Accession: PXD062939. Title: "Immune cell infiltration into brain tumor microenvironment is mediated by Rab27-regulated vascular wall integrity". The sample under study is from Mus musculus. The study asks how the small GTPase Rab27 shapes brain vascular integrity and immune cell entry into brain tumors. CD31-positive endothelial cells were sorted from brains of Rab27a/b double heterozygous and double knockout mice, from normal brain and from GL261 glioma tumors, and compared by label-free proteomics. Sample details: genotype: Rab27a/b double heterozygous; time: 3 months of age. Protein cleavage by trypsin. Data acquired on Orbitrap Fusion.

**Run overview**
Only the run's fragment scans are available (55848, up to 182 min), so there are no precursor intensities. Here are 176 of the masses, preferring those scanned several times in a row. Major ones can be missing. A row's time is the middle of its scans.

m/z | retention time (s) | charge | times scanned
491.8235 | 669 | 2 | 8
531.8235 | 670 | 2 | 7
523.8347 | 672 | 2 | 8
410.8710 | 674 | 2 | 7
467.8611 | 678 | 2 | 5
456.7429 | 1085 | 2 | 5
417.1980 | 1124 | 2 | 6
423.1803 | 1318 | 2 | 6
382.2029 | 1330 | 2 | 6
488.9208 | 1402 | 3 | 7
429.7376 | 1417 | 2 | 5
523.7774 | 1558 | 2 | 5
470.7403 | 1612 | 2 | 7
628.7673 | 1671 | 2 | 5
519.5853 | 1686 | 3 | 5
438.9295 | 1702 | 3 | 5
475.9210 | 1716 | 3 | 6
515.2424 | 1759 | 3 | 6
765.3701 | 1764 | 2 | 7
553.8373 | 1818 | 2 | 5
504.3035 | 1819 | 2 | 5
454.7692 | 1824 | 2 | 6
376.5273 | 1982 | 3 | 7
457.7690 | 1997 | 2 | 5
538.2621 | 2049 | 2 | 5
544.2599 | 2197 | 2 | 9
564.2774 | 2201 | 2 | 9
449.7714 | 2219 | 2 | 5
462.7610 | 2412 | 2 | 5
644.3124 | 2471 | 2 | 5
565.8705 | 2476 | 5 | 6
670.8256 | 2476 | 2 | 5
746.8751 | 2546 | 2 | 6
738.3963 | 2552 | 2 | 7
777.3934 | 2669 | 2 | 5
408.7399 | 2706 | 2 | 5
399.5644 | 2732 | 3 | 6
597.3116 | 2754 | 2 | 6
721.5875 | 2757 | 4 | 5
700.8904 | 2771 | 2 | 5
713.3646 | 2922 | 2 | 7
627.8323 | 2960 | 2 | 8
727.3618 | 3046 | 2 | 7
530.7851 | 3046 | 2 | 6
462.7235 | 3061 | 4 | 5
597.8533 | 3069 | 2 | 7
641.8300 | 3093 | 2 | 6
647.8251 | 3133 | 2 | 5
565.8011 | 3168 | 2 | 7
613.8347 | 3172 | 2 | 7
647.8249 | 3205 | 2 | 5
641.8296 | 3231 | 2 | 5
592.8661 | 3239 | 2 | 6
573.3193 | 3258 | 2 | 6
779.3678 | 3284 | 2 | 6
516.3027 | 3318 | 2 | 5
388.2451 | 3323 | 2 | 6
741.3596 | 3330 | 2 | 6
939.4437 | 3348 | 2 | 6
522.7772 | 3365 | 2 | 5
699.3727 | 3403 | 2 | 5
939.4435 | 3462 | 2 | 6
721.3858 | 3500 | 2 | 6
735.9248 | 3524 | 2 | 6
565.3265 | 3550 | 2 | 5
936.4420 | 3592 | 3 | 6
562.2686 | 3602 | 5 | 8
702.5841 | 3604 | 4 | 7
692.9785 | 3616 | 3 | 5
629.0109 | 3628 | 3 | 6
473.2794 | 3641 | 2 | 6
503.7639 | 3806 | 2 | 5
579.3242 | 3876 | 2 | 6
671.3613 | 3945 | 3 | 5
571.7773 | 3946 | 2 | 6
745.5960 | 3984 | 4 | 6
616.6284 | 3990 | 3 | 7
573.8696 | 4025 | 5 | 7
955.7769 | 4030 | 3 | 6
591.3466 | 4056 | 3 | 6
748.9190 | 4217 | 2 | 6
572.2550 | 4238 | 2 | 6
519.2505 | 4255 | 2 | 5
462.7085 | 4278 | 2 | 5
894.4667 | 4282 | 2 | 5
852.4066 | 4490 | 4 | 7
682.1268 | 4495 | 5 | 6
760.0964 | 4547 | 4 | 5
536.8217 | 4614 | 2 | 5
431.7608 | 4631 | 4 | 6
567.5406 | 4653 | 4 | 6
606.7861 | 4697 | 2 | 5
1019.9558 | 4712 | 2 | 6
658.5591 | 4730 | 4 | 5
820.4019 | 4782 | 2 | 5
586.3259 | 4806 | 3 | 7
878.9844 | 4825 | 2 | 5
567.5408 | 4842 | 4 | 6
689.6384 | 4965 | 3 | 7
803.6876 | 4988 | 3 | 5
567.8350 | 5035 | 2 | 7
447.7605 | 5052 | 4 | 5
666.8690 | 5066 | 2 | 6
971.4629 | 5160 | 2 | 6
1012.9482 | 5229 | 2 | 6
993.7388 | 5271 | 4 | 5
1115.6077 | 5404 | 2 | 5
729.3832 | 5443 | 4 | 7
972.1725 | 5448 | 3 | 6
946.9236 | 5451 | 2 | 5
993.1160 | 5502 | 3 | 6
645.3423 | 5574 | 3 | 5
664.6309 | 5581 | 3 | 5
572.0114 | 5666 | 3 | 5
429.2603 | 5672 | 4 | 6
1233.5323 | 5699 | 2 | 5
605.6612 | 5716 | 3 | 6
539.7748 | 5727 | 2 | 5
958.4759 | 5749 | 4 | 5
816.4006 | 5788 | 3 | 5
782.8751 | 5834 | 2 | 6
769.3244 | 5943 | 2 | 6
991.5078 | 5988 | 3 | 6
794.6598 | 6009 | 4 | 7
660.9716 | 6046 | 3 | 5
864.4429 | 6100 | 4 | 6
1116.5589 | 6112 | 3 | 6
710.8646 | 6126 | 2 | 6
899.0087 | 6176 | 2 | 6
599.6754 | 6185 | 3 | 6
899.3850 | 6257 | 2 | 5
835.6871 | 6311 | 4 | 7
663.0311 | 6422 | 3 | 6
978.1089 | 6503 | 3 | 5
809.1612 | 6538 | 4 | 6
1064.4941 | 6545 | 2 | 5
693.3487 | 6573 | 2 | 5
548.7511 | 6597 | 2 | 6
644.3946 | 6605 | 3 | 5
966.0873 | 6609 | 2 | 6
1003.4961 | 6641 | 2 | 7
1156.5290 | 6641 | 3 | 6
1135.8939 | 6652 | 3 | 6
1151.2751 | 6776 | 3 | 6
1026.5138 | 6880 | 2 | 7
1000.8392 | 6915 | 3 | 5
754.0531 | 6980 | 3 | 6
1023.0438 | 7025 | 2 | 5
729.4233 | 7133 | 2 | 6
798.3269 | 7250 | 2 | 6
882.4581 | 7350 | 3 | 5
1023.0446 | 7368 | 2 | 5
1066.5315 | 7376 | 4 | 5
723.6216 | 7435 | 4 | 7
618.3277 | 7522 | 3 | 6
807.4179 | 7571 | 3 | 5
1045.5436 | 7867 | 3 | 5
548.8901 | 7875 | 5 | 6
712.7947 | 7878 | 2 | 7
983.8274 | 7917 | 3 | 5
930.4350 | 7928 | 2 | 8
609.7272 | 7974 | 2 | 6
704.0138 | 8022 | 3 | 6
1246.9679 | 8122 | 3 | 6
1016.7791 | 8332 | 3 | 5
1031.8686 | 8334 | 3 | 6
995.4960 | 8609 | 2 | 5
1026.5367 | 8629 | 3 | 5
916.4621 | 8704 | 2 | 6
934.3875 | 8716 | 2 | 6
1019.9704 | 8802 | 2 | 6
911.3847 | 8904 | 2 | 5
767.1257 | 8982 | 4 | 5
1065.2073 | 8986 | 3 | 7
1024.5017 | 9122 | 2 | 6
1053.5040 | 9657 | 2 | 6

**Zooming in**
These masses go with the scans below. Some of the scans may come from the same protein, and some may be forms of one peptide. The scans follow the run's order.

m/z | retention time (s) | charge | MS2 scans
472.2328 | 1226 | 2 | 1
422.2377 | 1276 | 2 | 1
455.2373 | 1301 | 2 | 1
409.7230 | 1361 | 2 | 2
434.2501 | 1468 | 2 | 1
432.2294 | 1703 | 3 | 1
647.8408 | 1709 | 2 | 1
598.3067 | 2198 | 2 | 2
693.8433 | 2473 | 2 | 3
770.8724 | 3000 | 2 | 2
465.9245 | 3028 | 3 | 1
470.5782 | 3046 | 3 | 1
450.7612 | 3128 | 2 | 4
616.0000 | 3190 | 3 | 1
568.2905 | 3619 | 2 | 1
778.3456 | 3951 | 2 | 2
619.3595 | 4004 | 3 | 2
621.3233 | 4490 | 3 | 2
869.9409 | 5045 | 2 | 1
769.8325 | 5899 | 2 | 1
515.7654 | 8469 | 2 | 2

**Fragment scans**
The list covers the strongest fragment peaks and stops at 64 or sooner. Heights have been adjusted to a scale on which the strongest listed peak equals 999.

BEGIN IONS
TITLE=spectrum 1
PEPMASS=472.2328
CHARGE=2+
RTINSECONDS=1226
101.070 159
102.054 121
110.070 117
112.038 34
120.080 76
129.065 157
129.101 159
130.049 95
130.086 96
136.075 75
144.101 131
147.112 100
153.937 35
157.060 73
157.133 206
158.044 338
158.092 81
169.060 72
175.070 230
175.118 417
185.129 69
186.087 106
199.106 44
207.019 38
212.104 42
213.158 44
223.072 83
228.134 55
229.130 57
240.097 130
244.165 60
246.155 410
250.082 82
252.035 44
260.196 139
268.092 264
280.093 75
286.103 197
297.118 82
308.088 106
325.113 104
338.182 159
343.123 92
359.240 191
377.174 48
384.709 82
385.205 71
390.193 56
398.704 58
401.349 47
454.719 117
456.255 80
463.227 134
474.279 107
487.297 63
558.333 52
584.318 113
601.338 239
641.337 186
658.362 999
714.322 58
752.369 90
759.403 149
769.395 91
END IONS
Best candidate: [+27.9949]-EQGQNLAR - 0.90
Marked peaks: 175.118 -> y1 +R, 246.155 -> y2 +A, 359.240 -> y3 +L, 601.338 -> y5 +QN, 658.362 -> y6 +G, 158.044 -> b1 +[+27.9949]-E, 286.103 -> b2 +Q, 343.123 -> b3 +G, 158.092 -> y1-NH3, 229.130 -> y2-NH3, 456.255 -> y4-NH3, 584.318 -> y5-NH3, 641.337 -> y6-NH3, 769.395 -> y7-NH3, 385.205 -> y7-NH3²⁺, 268.092 -> b2-H2O, 325.113 -> b3-H2O, 130.049 -> a1, 463.227 -> prec-H2O²⁺, 157.133 -> int(LA-CO), 185.129 -> int(LA), 186.087 -> int(QG), 228.134 -> int(NL), 101.070 -> Imm-Q, 102.054 -> Imm-E

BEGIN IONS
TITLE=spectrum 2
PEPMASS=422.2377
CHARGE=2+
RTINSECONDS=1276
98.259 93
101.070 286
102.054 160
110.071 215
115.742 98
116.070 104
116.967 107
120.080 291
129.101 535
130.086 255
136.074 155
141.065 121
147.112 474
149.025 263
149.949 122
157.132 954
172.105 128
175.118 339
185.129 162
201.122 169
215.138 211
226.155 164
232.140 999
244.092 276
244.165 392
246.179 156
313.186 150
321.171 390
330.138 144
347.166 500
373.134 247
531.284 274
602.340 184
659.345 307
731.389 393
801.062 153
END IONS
Best candidate: KPSDLAGR - 0.85
Marked peaks: 175.118 -> y1 +R, 232.140 -> y2 +G, 531.284 -> y5 +DLA, 226.155 -> b2 +KP, 313.186 -> b3 +S

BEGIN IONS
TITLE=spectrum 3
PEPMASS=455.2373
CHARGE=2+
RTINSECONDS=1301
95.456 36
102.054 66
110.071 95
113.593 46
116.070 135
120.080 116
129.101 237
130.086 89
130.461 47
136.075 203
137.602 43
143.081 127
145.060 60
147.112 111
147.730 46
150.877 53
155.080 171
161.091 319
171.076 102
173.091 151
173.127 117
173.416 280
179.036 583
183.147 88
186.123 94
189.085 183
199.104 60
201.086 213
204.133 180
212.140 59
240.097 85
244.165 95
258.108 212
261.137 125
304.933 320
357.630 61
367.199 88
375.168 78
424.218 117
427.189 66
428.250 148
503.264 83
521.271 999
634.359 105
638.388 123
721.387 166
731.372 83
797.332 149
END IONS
Best candidate: TSSLPGYGK - 0.99
Marked peaks: 147.112 -> y1 +K, 204.133 -> y2 +G, 367.199 -> y3 +Y, 424.218 -> y4 +G, 521.271 -> y5 +P, 261.137 -> y5²⁺, 634.359 -> y6 +L, 721.387 -> y7 +S, 189.085 -> b2 +TS, 129.101 -> y1-H2O, 130.086 -> y1-NH3, 186.123 -> y2-H2O, 171.076 -> b2-H2O, 258.108 -> b3-H2O, 161.091 -> a2, 155.080 -> int(PG), 375.168 -> int(PGYG), 136.075 -> Imm-Y

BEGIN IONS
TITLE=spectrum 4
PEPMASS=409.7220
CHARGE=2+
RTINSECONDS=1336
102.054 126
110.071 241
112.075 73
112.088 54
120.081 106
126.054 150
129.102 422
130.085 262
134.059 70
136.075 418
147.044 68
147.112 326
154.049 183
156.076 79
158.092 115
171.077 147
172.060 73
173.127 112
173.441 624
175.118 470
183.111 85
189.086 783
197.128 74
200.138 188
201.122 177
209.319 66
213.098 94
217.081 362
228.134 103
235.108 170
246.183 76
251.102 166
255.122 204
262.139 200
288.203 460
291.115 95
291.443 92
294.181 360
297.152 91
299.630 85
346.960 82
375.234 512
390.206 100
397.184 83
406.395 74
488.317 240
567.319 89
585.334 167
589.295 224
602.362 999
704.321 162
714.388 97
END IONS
Best candidate: SENLSLR - 0.95
Marked peaks: 175.118 -> y1 +R, 288.203 -> y2 +L, 375.234 -> y3 +S, 488.317 -> y4 +L, 602.362 -> y5 +N, 217.081 -> b2 +SE, 158.092 -> y1-NH3, 585.334 -> y5-NH3, 189.086 -> a2, 102.054 -> Imm-E, 112.088 -> Imm-R-NH3

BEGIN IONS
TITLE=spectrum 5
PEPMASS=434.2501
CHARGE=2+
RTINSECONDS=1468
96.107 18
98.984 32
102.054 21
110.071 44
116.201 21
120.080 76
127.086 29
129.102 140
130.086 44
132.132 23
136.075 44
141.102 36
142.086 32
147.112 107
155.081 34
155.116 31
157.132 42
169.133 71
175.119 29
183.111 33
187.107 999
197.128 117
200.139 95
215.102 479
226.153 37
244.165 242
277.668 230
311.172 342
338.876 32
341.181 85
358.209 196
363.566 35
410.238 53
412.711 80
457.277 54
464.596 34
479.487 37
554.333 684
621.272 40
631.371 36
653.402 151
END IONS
Best candidate: DVVPVNPK - 0.99
Marked peaks: 147.112 -> y1 +K, 244.165 -> y2 +P, 358.209 -> y3 +N, 457.277 -> y4 +V, 554.333 -> y5 +P, 277.668 -> y5²⁺, 653.402 -> y6 +V, 215.102 -> b2 +DV, 129.102 -> y1-H2O, 130.086 -> y1-NH3, 226.153 -> y2-H2O, 341.181 -> y3-NH3, 187.107 -> a2, 169.133 -> int(VP-CO), 197.128 -> int(VP), 311.172 -> int(PVN), 410.238 -> int(VPVN)

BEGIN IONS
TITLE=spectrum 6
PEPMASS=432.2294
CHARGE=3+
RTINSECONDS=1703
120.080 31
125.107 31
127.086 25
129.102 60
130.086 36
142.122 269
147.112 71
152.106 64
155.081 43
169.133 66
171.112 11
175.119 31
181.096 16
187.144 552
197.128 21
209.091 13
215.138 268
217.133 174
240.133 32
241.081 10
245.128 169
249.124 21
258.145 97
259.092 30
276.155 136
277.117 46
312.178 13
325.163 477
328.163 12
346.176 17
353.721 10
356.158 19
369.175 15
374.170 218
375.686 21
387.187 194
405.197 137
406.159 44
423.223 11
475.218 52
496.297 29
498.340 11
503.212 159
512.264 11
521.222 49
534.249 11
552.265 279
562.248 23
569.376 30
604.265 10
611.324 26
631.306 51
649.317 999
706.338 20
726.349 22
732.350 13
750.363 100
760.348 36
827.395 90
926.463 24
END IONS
Best candidate: LTGPVTDDALHR - 0.99
Marked peaks: 175.119 -> y1 +R, 312.178 -> y2 +H, 496.297 -> y4 +AL, 611.324 -> y5 +D, 726.349 -> y6 +D, 827.395 -> y7 +T, 926.463 -> y8 +V, 512.264 -> y9²⁺ +P, 215.138 -> b2 +LT, 405.197 -> y7-H2O²⁺, 197.128 -> b2-H2O, 187.144 -> a2

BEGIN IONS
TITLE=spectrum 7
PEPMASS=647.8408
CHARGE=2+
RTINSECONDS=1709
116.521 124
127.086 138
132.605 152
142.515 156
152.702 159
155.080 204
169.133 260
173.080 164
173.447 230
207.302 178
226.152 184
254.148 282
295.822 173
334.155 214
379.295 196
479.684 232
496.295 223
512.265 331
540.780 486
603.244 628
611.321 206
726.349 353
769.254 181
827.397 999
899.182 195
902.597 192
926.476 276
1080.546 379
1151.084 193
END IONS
Same neutral mass as scan 6, at another charge and at about the same time. Shared peaks include scan 6's y4, y5, y6, y7, y8 and y9²⁺.
Best candidate: LTGPVTDDALHR - 0.99
Marked peaks: 496.295 -> y4, 611.321 -> y5 +D, 726.349 -> y6 +D, 827.397 -> y7 +T, 926.476 -> y8 +V, 512.265 -> y9²⁺ +P, 1080.546 -> y10 +G, 540.780 -> y10²⁺, 254.148 -> b3-H2O, 127.086 -> int(GP-CO), 155.080 -> int(GP)

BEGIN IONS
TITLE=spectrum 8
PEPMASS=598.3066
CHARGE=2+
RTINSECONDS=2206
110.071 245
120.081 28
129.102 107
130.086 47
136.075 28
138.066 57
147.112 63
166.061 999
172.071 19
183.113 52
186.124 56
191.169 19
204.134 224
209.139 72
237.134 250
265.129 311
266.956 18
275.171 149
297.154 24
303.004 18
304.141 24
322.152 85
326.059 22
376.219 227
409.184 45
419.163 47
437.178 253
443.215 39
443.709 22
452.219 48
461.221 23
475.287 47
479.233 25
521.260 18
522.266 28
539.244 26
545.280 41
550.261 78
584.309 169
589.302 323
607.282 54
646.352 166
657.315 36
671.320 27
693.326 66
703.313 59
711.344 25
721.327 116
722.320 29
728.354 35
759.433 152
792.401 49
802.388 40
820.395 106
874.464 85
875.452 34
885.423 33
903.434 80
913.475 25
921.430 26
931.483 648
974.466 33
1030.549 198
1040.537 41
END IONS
Best candidate: [+27.9949]-HVGDLGNVTAGK - 0.85
Marked peaks: 147.112 -> y1 +K, 204.134 -> y2 +G, 275.171 -> y3 +A, 376.219 -> y4 +T, 475.287 -> y5 +V, 646.352 -> y7 +GN, 759.433 -> y8 +L, 874.464 -> y9 +D, 931.483 -> y10 +G, 1030.549 -> y11 +V, 166.061 -> b1 +[+27.9949]-H, 265.129 -> b2 +V, 322.152 -> b3 +G, 437.178 -> b4 +D, 550.261 -> b5 +L, 607.282 -> b6 +G, 304.141 -> b6²⁺, 721.327 -> b7 +N, 820.395 -> b8 +V, 461.221 -> b9²⁺ +T, 129.102 -> y1-H2O, 130.086 -> y1-NH3, 186.124 -> y2-H2O, 913.475 -> y10-H2O, 419.163 -> b4-H2O, 703.313 -> b7-H2O, 802.388 -> b8-H2O, 903.434 -> b9-H2O, 452.219 -> b9-H2O²⁺, 974.466 -> b10-H2O, 138.066 -> a1, 237.134 -> a2, 409.184 -> a4, 522.266 -> a5, 693.326 -> a7, 792.401 -> a8, 589.302 -> prec-H2O²⁺, 172.071 -> int(GN), 110.071 -> Imm-H

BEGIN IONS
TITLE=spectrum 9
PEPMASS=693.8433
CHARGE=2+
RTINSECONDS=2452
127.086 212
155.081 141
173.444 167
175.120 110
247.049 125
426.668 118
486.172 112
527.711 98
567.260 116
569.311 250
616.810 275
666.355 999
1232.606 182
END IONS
Best candidate: GPPPAWDPPPAER - 0.90
Marked peaks: 175.120 -> y1 +R, 569.311 -> y5, 666.355 -> y6 +P, 1232.606 -> y11, 616.810 -> y11²⁺, 155.081 -> b2 +GP, 127.086 -> a2, 567.260 -> int(PPAWD)

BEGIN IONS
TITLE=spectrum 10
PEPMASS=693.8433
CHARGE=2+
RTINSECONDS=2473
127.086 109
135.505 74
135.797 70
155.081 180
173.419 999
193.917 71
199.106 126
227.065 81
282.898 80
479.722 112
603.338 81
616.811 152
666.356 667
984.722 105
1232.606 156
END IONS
The same precursor as scan 9 and at about the same time. Shared peaks include that scan's b2, y6, y11 and y11²⁺.
Best candidate: GPPPAWDPPPAER - 0.60
Marked peaks: 666.356 -> y6, 1232.606 -> y11, 616.811 -> y11²⁺, 155.081 -> b2 +GP, 127.086 -> a2

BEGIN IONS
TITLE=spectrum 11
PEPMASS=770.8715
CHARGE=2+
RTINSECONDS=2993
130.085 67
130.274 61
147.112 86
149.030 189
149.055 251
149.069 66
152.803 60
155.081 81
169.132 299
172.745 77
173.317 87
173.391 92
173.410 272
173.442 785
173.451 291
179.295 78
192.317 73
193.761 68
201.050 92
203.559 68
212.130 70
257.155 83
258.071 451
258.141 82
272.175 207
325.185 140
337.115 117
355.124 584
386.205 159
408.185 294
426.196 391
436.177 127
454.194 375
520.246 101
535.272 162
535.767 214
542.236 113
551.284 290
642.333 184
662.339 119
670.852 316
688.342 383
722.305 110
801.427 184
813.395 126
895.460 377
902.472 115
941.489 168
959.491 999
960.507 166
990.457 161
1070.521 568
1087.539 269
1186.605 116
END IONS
Best candidate: [+27.9949]-GDGPVQGTIHFEQK - 0.90
Marked peaks: 147.112 -> y1 +K, 551.284 -> y4 +FEQ, 688.342 -> y5 +H, 801.427 -> y6 +I, 902.472 -> y7 +T, 959.491 -> y8 +G, 1087.539 -> y9 +Q, 1186.605 -> y10 +V, 642.333 -> y11²⁺ +P, 670.852 -> y12²⁺ +G, 201.050 -> b2 +[+27.9949]-GD, 258.071 -> b3 +G, 355.124 -> b4 +P, 454.194 -> b5 +V, 990.457 -> b10, 130.085 -> y1-NH3, 258.141 -> y2-NH3, 386.205 -> y3-H2O, 941.489 -> y8-H2O, 1070.521 -> y9-NH3, 535.272 -> y9-H2O²⁺, 535.767 -> y9-NH3²⁺, 662.339 -> y12-NH3²⁺, 337.115 -> b4-H2O, 436.177 -> b5-H2O, 722.305 -> b8-H2O, 426.196 -> a5, 155.081 -> int(GP), 325.185 -> int(PVQ), 542.236 -> int(HFEQ)

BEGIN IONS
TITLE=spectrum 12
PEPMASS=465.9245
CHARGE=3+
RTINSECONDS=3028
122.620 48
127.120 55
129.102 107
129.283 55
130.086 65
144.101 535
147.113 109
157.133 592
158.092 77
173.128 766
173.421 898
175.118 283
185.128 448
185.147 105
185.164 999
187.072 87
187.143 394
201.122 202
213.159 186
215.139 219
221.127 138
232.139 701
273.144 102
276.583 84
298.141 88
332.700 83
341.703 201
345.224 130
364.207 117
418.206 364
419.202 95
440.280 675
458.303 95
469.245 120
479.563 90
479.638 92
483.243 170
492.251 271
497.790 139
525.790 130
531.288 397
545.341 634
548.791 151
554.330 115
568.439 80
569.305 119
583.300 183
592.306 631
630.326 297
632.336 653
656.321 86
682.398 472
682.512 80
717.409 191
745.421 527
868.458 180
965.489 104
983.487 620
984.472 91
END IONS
Best candidate: VISLS[+27.9949]GEHSIIGR - 0.90
Marked peaks: 175.118 -> y1 +R, 232.139 -> y2 +G, 345.224 -> y3 +I, 458.303 -> y4 +I, 545.341 -> y5 +S, 682.398 -> y6 +H, 341.703 -> y6²⁺, 868.458 -> y8 +GE, 983.487 -> y9 +S[+27.9949], 492.251 -> y9²⁺, 548.791 -> y10²⁺ +L, 592.306 -> y11²⁺ +S, 213.159 -> b2 +VI, 158.092 -> y1-NH3, 332.700 -> y6-H2O²⁺, 965.489 -> y9-H2O, 483.243 -> y9-H2O²⁺, 583.300 -> y11-H2O²⁺, 185.164 -> a2

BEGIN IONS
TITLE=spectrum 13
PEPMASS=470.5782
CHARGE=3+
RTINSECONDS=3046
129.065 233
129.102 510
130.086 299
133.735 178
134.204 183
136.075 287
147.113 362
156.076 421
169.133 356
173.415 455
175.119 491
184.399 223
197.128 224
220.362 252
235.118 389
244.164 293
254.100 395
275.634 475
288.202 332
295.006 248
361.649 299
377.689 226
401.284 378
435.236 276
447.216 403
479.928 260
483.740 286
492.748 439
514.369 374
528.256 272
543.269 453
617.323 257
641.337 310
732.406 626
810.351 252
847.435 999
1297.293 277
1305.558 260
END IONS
Best candidate: GAPVTHN[+0.9840]GC[+58.0055]LLLR - 0.90
Marked peaks: 175.119 -> y1 +R, 288.202 -> y2 +L, 401.284 -> y3 +L, 514.369 -> y4 +L, 732.406 -> y6 +GC[+58.0055], 847.435 -> y7 +N[+0.9840], 492.748 -> y8²⁺ +H, 543.269 -> y9²⁺ +T, 641.337 -> y11²⁺ +PV, 129.065 -> b2 +GA, 435.236 -> int(PVTH)

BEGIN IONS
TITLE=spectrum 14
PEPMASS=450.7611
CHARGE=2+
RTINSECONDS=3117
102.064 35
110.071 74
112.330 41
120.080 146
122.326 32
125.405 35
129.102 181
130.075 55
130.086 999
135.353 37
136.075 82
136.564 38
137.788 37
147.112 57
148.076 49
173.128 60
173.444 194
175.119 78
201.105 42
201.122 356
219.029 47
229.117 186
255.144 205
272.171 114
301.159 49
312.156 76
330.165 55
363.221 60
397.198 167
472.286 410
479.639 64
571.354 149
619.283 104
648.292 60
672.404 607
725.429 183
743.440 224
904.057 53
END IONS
Best candidate: IDTVLSPR - 0.65 or IDVTLSPR - 0.10
The peaks leave doubt about the order of one residue pair.
Marked peaks, taking the likeliest candidate: 175.119 -> y1 +R, 272.171 -> y2 +P, 472.286 -> y4 +LS, 571.354 -> y5 +V, 672.404 -> y6 +T, 229.117 -> b2 +ID, 330.165 -> b3 +T, 255.144 -> y2-NH3, 312.156 -> b3-H2O, 201.122 -> a2

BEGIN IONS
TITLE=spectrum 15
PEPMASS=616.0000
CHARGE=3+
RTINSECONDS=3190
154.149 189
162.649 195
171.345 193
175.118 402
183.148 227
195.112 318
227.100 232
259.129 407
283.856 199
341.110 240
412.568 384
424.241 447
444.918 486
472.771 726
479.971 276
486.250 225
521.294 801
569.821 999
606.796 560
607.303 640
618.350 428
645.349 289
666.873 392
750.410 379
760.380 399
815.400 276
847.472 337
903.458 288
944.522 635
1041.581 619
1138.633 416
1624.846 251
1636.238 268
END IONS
Best candidate: SSEPLPPPPPPPHVELR - 0.90
Marked peaks: 175.118 -> y1 +R, 847.472 -> y7, 424.241 -> y7²⁺, 944.522 -> y8 +P, 472.771 -> y8²⁺, 1041.581 -> y9 +P, 521.294 -> y9²⁺, 1138.633 -> y10 +P, 569.821 -> y10²⁺, 618.350 -> y11²⁺ +P, 666.873 -> y12²⁺ +P, 195.112 -> int(PP), 227.100 -> int(EP)

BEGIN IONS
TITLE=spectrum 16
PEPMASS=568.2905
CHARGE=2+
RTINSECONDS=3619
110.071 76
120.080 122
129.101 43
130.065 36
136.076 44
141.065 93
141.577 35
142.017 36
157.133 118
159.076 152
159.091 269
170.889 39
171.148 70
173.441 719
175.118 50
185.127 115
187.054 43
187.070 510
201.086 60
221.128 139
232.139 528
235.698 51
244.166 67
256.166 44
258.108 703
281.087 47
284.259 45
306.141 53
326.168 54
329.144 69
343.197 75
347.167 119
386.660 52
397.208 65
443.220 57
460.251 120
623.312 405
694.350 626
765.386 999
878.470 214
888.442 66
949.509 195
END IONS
Best candidate: GEALAAYLDGR - 0.99
Marked peaks: 175.118 -> y1 +R, 232.139 -> y2 +G, 347.167 -> y3 +D, 460.251 -> y4 +L, 623.312 -> y5 +Y, 694.350 -> y6 +A, 765.386 -> y7 +A, 878.470 -> y8 +L, 949.509 -> y9 +A, 187.070 -> b2 +GE, 258.108 -> b3 +A, 443.220 -> y4-NH3, 159.076 -> a2, 157.133 -> int(AL-CO), 185.127 -> int(AL), 201.086 -> int(EA), 256.166 -> int(ALA), 306.141 -> int(AAY), 136.076 -> Imm-Y

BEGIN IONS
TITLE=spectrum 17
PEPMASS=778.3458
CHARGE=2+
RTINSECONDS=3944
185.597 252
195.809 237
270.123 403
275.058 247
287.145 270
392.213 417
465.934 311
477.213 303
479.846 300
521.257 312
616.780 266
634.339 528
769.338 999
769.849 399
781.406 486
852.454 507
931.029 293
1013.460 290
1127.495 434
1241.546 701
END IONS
Best candidate: QWNNC[+58.0055]AFLESSAK - 0.90
Marked peaks: 392.213 -> y4, 521.257 -> y5 +E, 634.339 -> y6 +L, 781.406 -> y7 +F, 852.454 -> y8 +A, 1013.460 -> y9 +C[+58.0055], 1127.495 -> y10 +N, 1241.546 -> y11 +N, 287.145 -> a2, 769.338 -> prec-H2O²⁺

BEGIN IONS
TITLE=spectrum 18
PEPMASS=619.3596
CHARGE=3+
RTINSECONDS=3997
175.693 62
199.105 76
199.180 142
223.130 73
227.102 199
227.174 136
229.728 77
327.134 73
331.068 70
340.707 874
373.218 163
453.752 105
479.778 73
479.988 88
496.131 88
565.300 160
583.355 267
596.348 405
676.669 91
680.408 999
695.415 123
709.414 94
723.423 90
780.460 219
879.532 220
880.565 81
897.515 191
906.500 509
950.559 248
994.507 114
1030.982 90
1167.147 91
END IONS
Best candidate: KLPELAAGVAPEPPLPTR - 0.90
Marked peaks: 373.218 -> y3 +PTR, 583.355 -> y5 +PL, 680.408 -> y6 +P, 340.707 -> y6²⁺, 906.500 -> y8 +PE, 453.752 -> y8²⁺, 780.460 -> b8, 879.532 -> b9 +V, 950.559 -> b10 +A, 199.105 -> int(PT), 227.102 -> int(PE)

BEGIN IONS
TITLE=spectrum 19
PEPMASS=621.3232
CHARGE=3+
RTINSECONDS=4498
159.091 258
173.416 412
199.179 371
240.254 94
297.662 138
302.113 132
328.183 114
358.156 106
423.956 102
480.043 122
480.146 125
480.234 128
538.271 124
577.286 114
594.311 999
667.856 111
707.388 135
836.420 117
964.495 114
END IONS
Best candidate: LLWDLEQQELPANHR - 0.90
Marked peaks: 594.311 -> y5, 297.662 -> y5²⁺, 707.388 -> y6 +L, 964.495 -> y8 +QE, 667.856 -> y11²⁺ +LEQ, 480.234 -> y4-NH3, 577.286 -> y5-NH3, 538.271 -> y9-NH3²⁺, 199.179 -> a2, 302.113 -> int(WD), 159.091 -> Imm-W

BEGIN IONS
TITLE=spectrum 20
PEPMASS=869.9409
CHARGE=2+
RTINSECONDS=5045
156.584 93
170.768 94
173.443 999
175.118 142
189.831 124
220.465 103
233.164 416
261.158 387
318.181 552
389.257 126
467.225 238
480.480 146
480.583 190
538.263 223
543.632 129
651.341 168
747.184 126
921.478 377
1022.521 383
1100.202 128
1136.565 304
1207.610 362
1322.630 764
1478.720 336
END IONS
Best candidate: IFGVDANTGNVLAYER - 0.99
Marked peaks: 175.118 -> y1 +R, 467.225 -> y3 +YE, 538.263 -> y4 +A, 651.341 -> y5 +L, 921.478 -> y8 +GNV, 1022.521 -> y9 +T, 1136.565 -> y10 +N, 1207.610 -> y11 +A, 1322.630 -> y12 +D, 1478.720 -> y14 +GV, 261.158 -> b2 +IF, 318.181 -> b3 +G, 233.164 -> a2

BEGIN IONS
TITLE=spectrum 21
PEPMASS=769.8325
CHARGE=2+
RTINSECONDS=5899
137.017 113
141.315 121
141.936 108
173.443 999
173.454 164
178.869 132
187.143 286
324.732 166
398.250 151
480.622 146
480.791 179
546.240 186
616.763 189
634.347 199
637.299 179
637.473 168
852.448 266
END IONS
Best candidate: [-17.0265]-QWNNC[+58.0055]AFLESSAK - 0.60
Marked peaks: 634.347 -> y6, 852.448 -> y8 +AF

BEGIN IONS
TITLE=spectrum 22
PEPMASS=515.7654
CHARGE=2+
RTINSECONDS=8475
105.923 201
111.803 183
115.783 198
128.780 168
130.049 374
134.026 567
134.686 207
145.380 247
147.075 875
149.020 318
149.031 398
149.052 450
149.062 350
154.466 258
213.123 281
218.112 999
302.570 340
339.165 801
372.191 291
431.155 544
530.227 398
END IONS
Best candidate: [+27.9949]-LAC[+58.0055]GVIGIAQ - 0.40
Marked peaks: 147.075 -> y1 +Q, 218.112 -> y2 +A, 213.123 -> b2 +[+27.9949]-LA, 431.155 -> b4 +C[+58.0055]G, 530.227 -> b5 +V, 130.049 -> y1-NH3

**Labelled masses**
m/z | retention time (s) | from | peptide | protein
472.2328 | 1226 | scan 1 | [+27.9949]-EQGQNLAR | Rap1b (or a close relative)
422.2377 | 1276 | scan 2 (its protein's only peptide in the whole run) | KPSDLAGR | Btla (rests on one peptide)
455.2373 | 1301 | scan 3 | TSSLPGYGK | Ablim1
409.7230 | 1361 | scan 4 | SENLSLR | Rasip1
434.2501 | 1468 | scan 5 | DVVPVNPK | Cdh5
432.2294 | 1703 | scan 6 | LTGPVTDDALHR | Rasip1
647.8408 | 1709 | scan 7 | LTGPVTDDALHR | Rasip1
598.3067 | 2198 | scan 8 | [+27.9949]-HVGDLGNVTAGK | Sod1
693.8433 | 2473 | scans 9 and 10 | GPPPAWDPPPAER | Rasip1
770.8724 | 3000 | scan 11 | [+27.9949]-GDGPVQGTIHFEQK | Sod1
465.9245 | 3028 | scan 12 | VISLS[+27.9949]GEHSIIGR | Sod1
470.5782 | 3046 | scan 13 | GAPVTHN[+0.9840]GC[+58.0055]LLLR | Rasip1
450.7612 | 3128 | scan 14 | IDTVLSPR (uncertain) | -
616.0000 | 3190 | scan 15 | SSEPLPPPPPPPHVELR | Rasip1
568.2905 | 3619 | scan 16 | GEALAAYLDGR | Rasip1
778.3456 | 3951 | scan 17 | QWNNC[+58.0055]AFLESSAK | Rap1b
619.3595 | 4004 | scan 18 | KLPELAAGVAPEPPLPTR | Rasip1
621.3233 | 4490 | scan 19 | LLWDLEQQELPANHR | Rasip1
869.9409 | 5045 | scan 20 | IFGVDANTGNVLAYER | Cdh5
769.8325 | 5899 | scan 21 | [-17.0265]-QWNNC[+58.0055]AFLESSAK (uncertain) | Rap1b, if the peptide is right
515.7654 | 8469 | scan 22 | [+27.9949]-LAC[+58.0055]GVIGIAQ (only a guess) | Sod1, if the peptide is right

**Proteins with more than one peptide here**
- Scans 1 and 17: 2 peptides of Ras-related protein Rap-1b (Rap1b, Q99JI6). These scans cover residues 129-149 of its 184 residues. 1 of the peptides could also come from a close relative. Scan 21 may belong here too.
- Scans 4, 6, 7, 9, 13, 15, 16, 18 and 19: 8 peptides of Ras-interacting protein 1 (Rasip1, Q3U0S6). These scans cover residues 56-72, 120-137, 312-318, 449-461, 525-535, 878-890, 919-930 and 938-952 of its 961 residues. Scan 10 may belong here too.
- Scans 5 and 20: 2 peptides of Cadherin-5 (Cdh5, P55284). These scans cover residues 90-105 and 505-512 of its 784 residues.
- Scans 8, 11 and 12: 3 peptides of Superoxide dismutase [Cu-Zn] (Sod1, P08228). These scans cover residues 11-24, 81-92 and 104-116 of its 154 residues. Scan 22 may belong here too.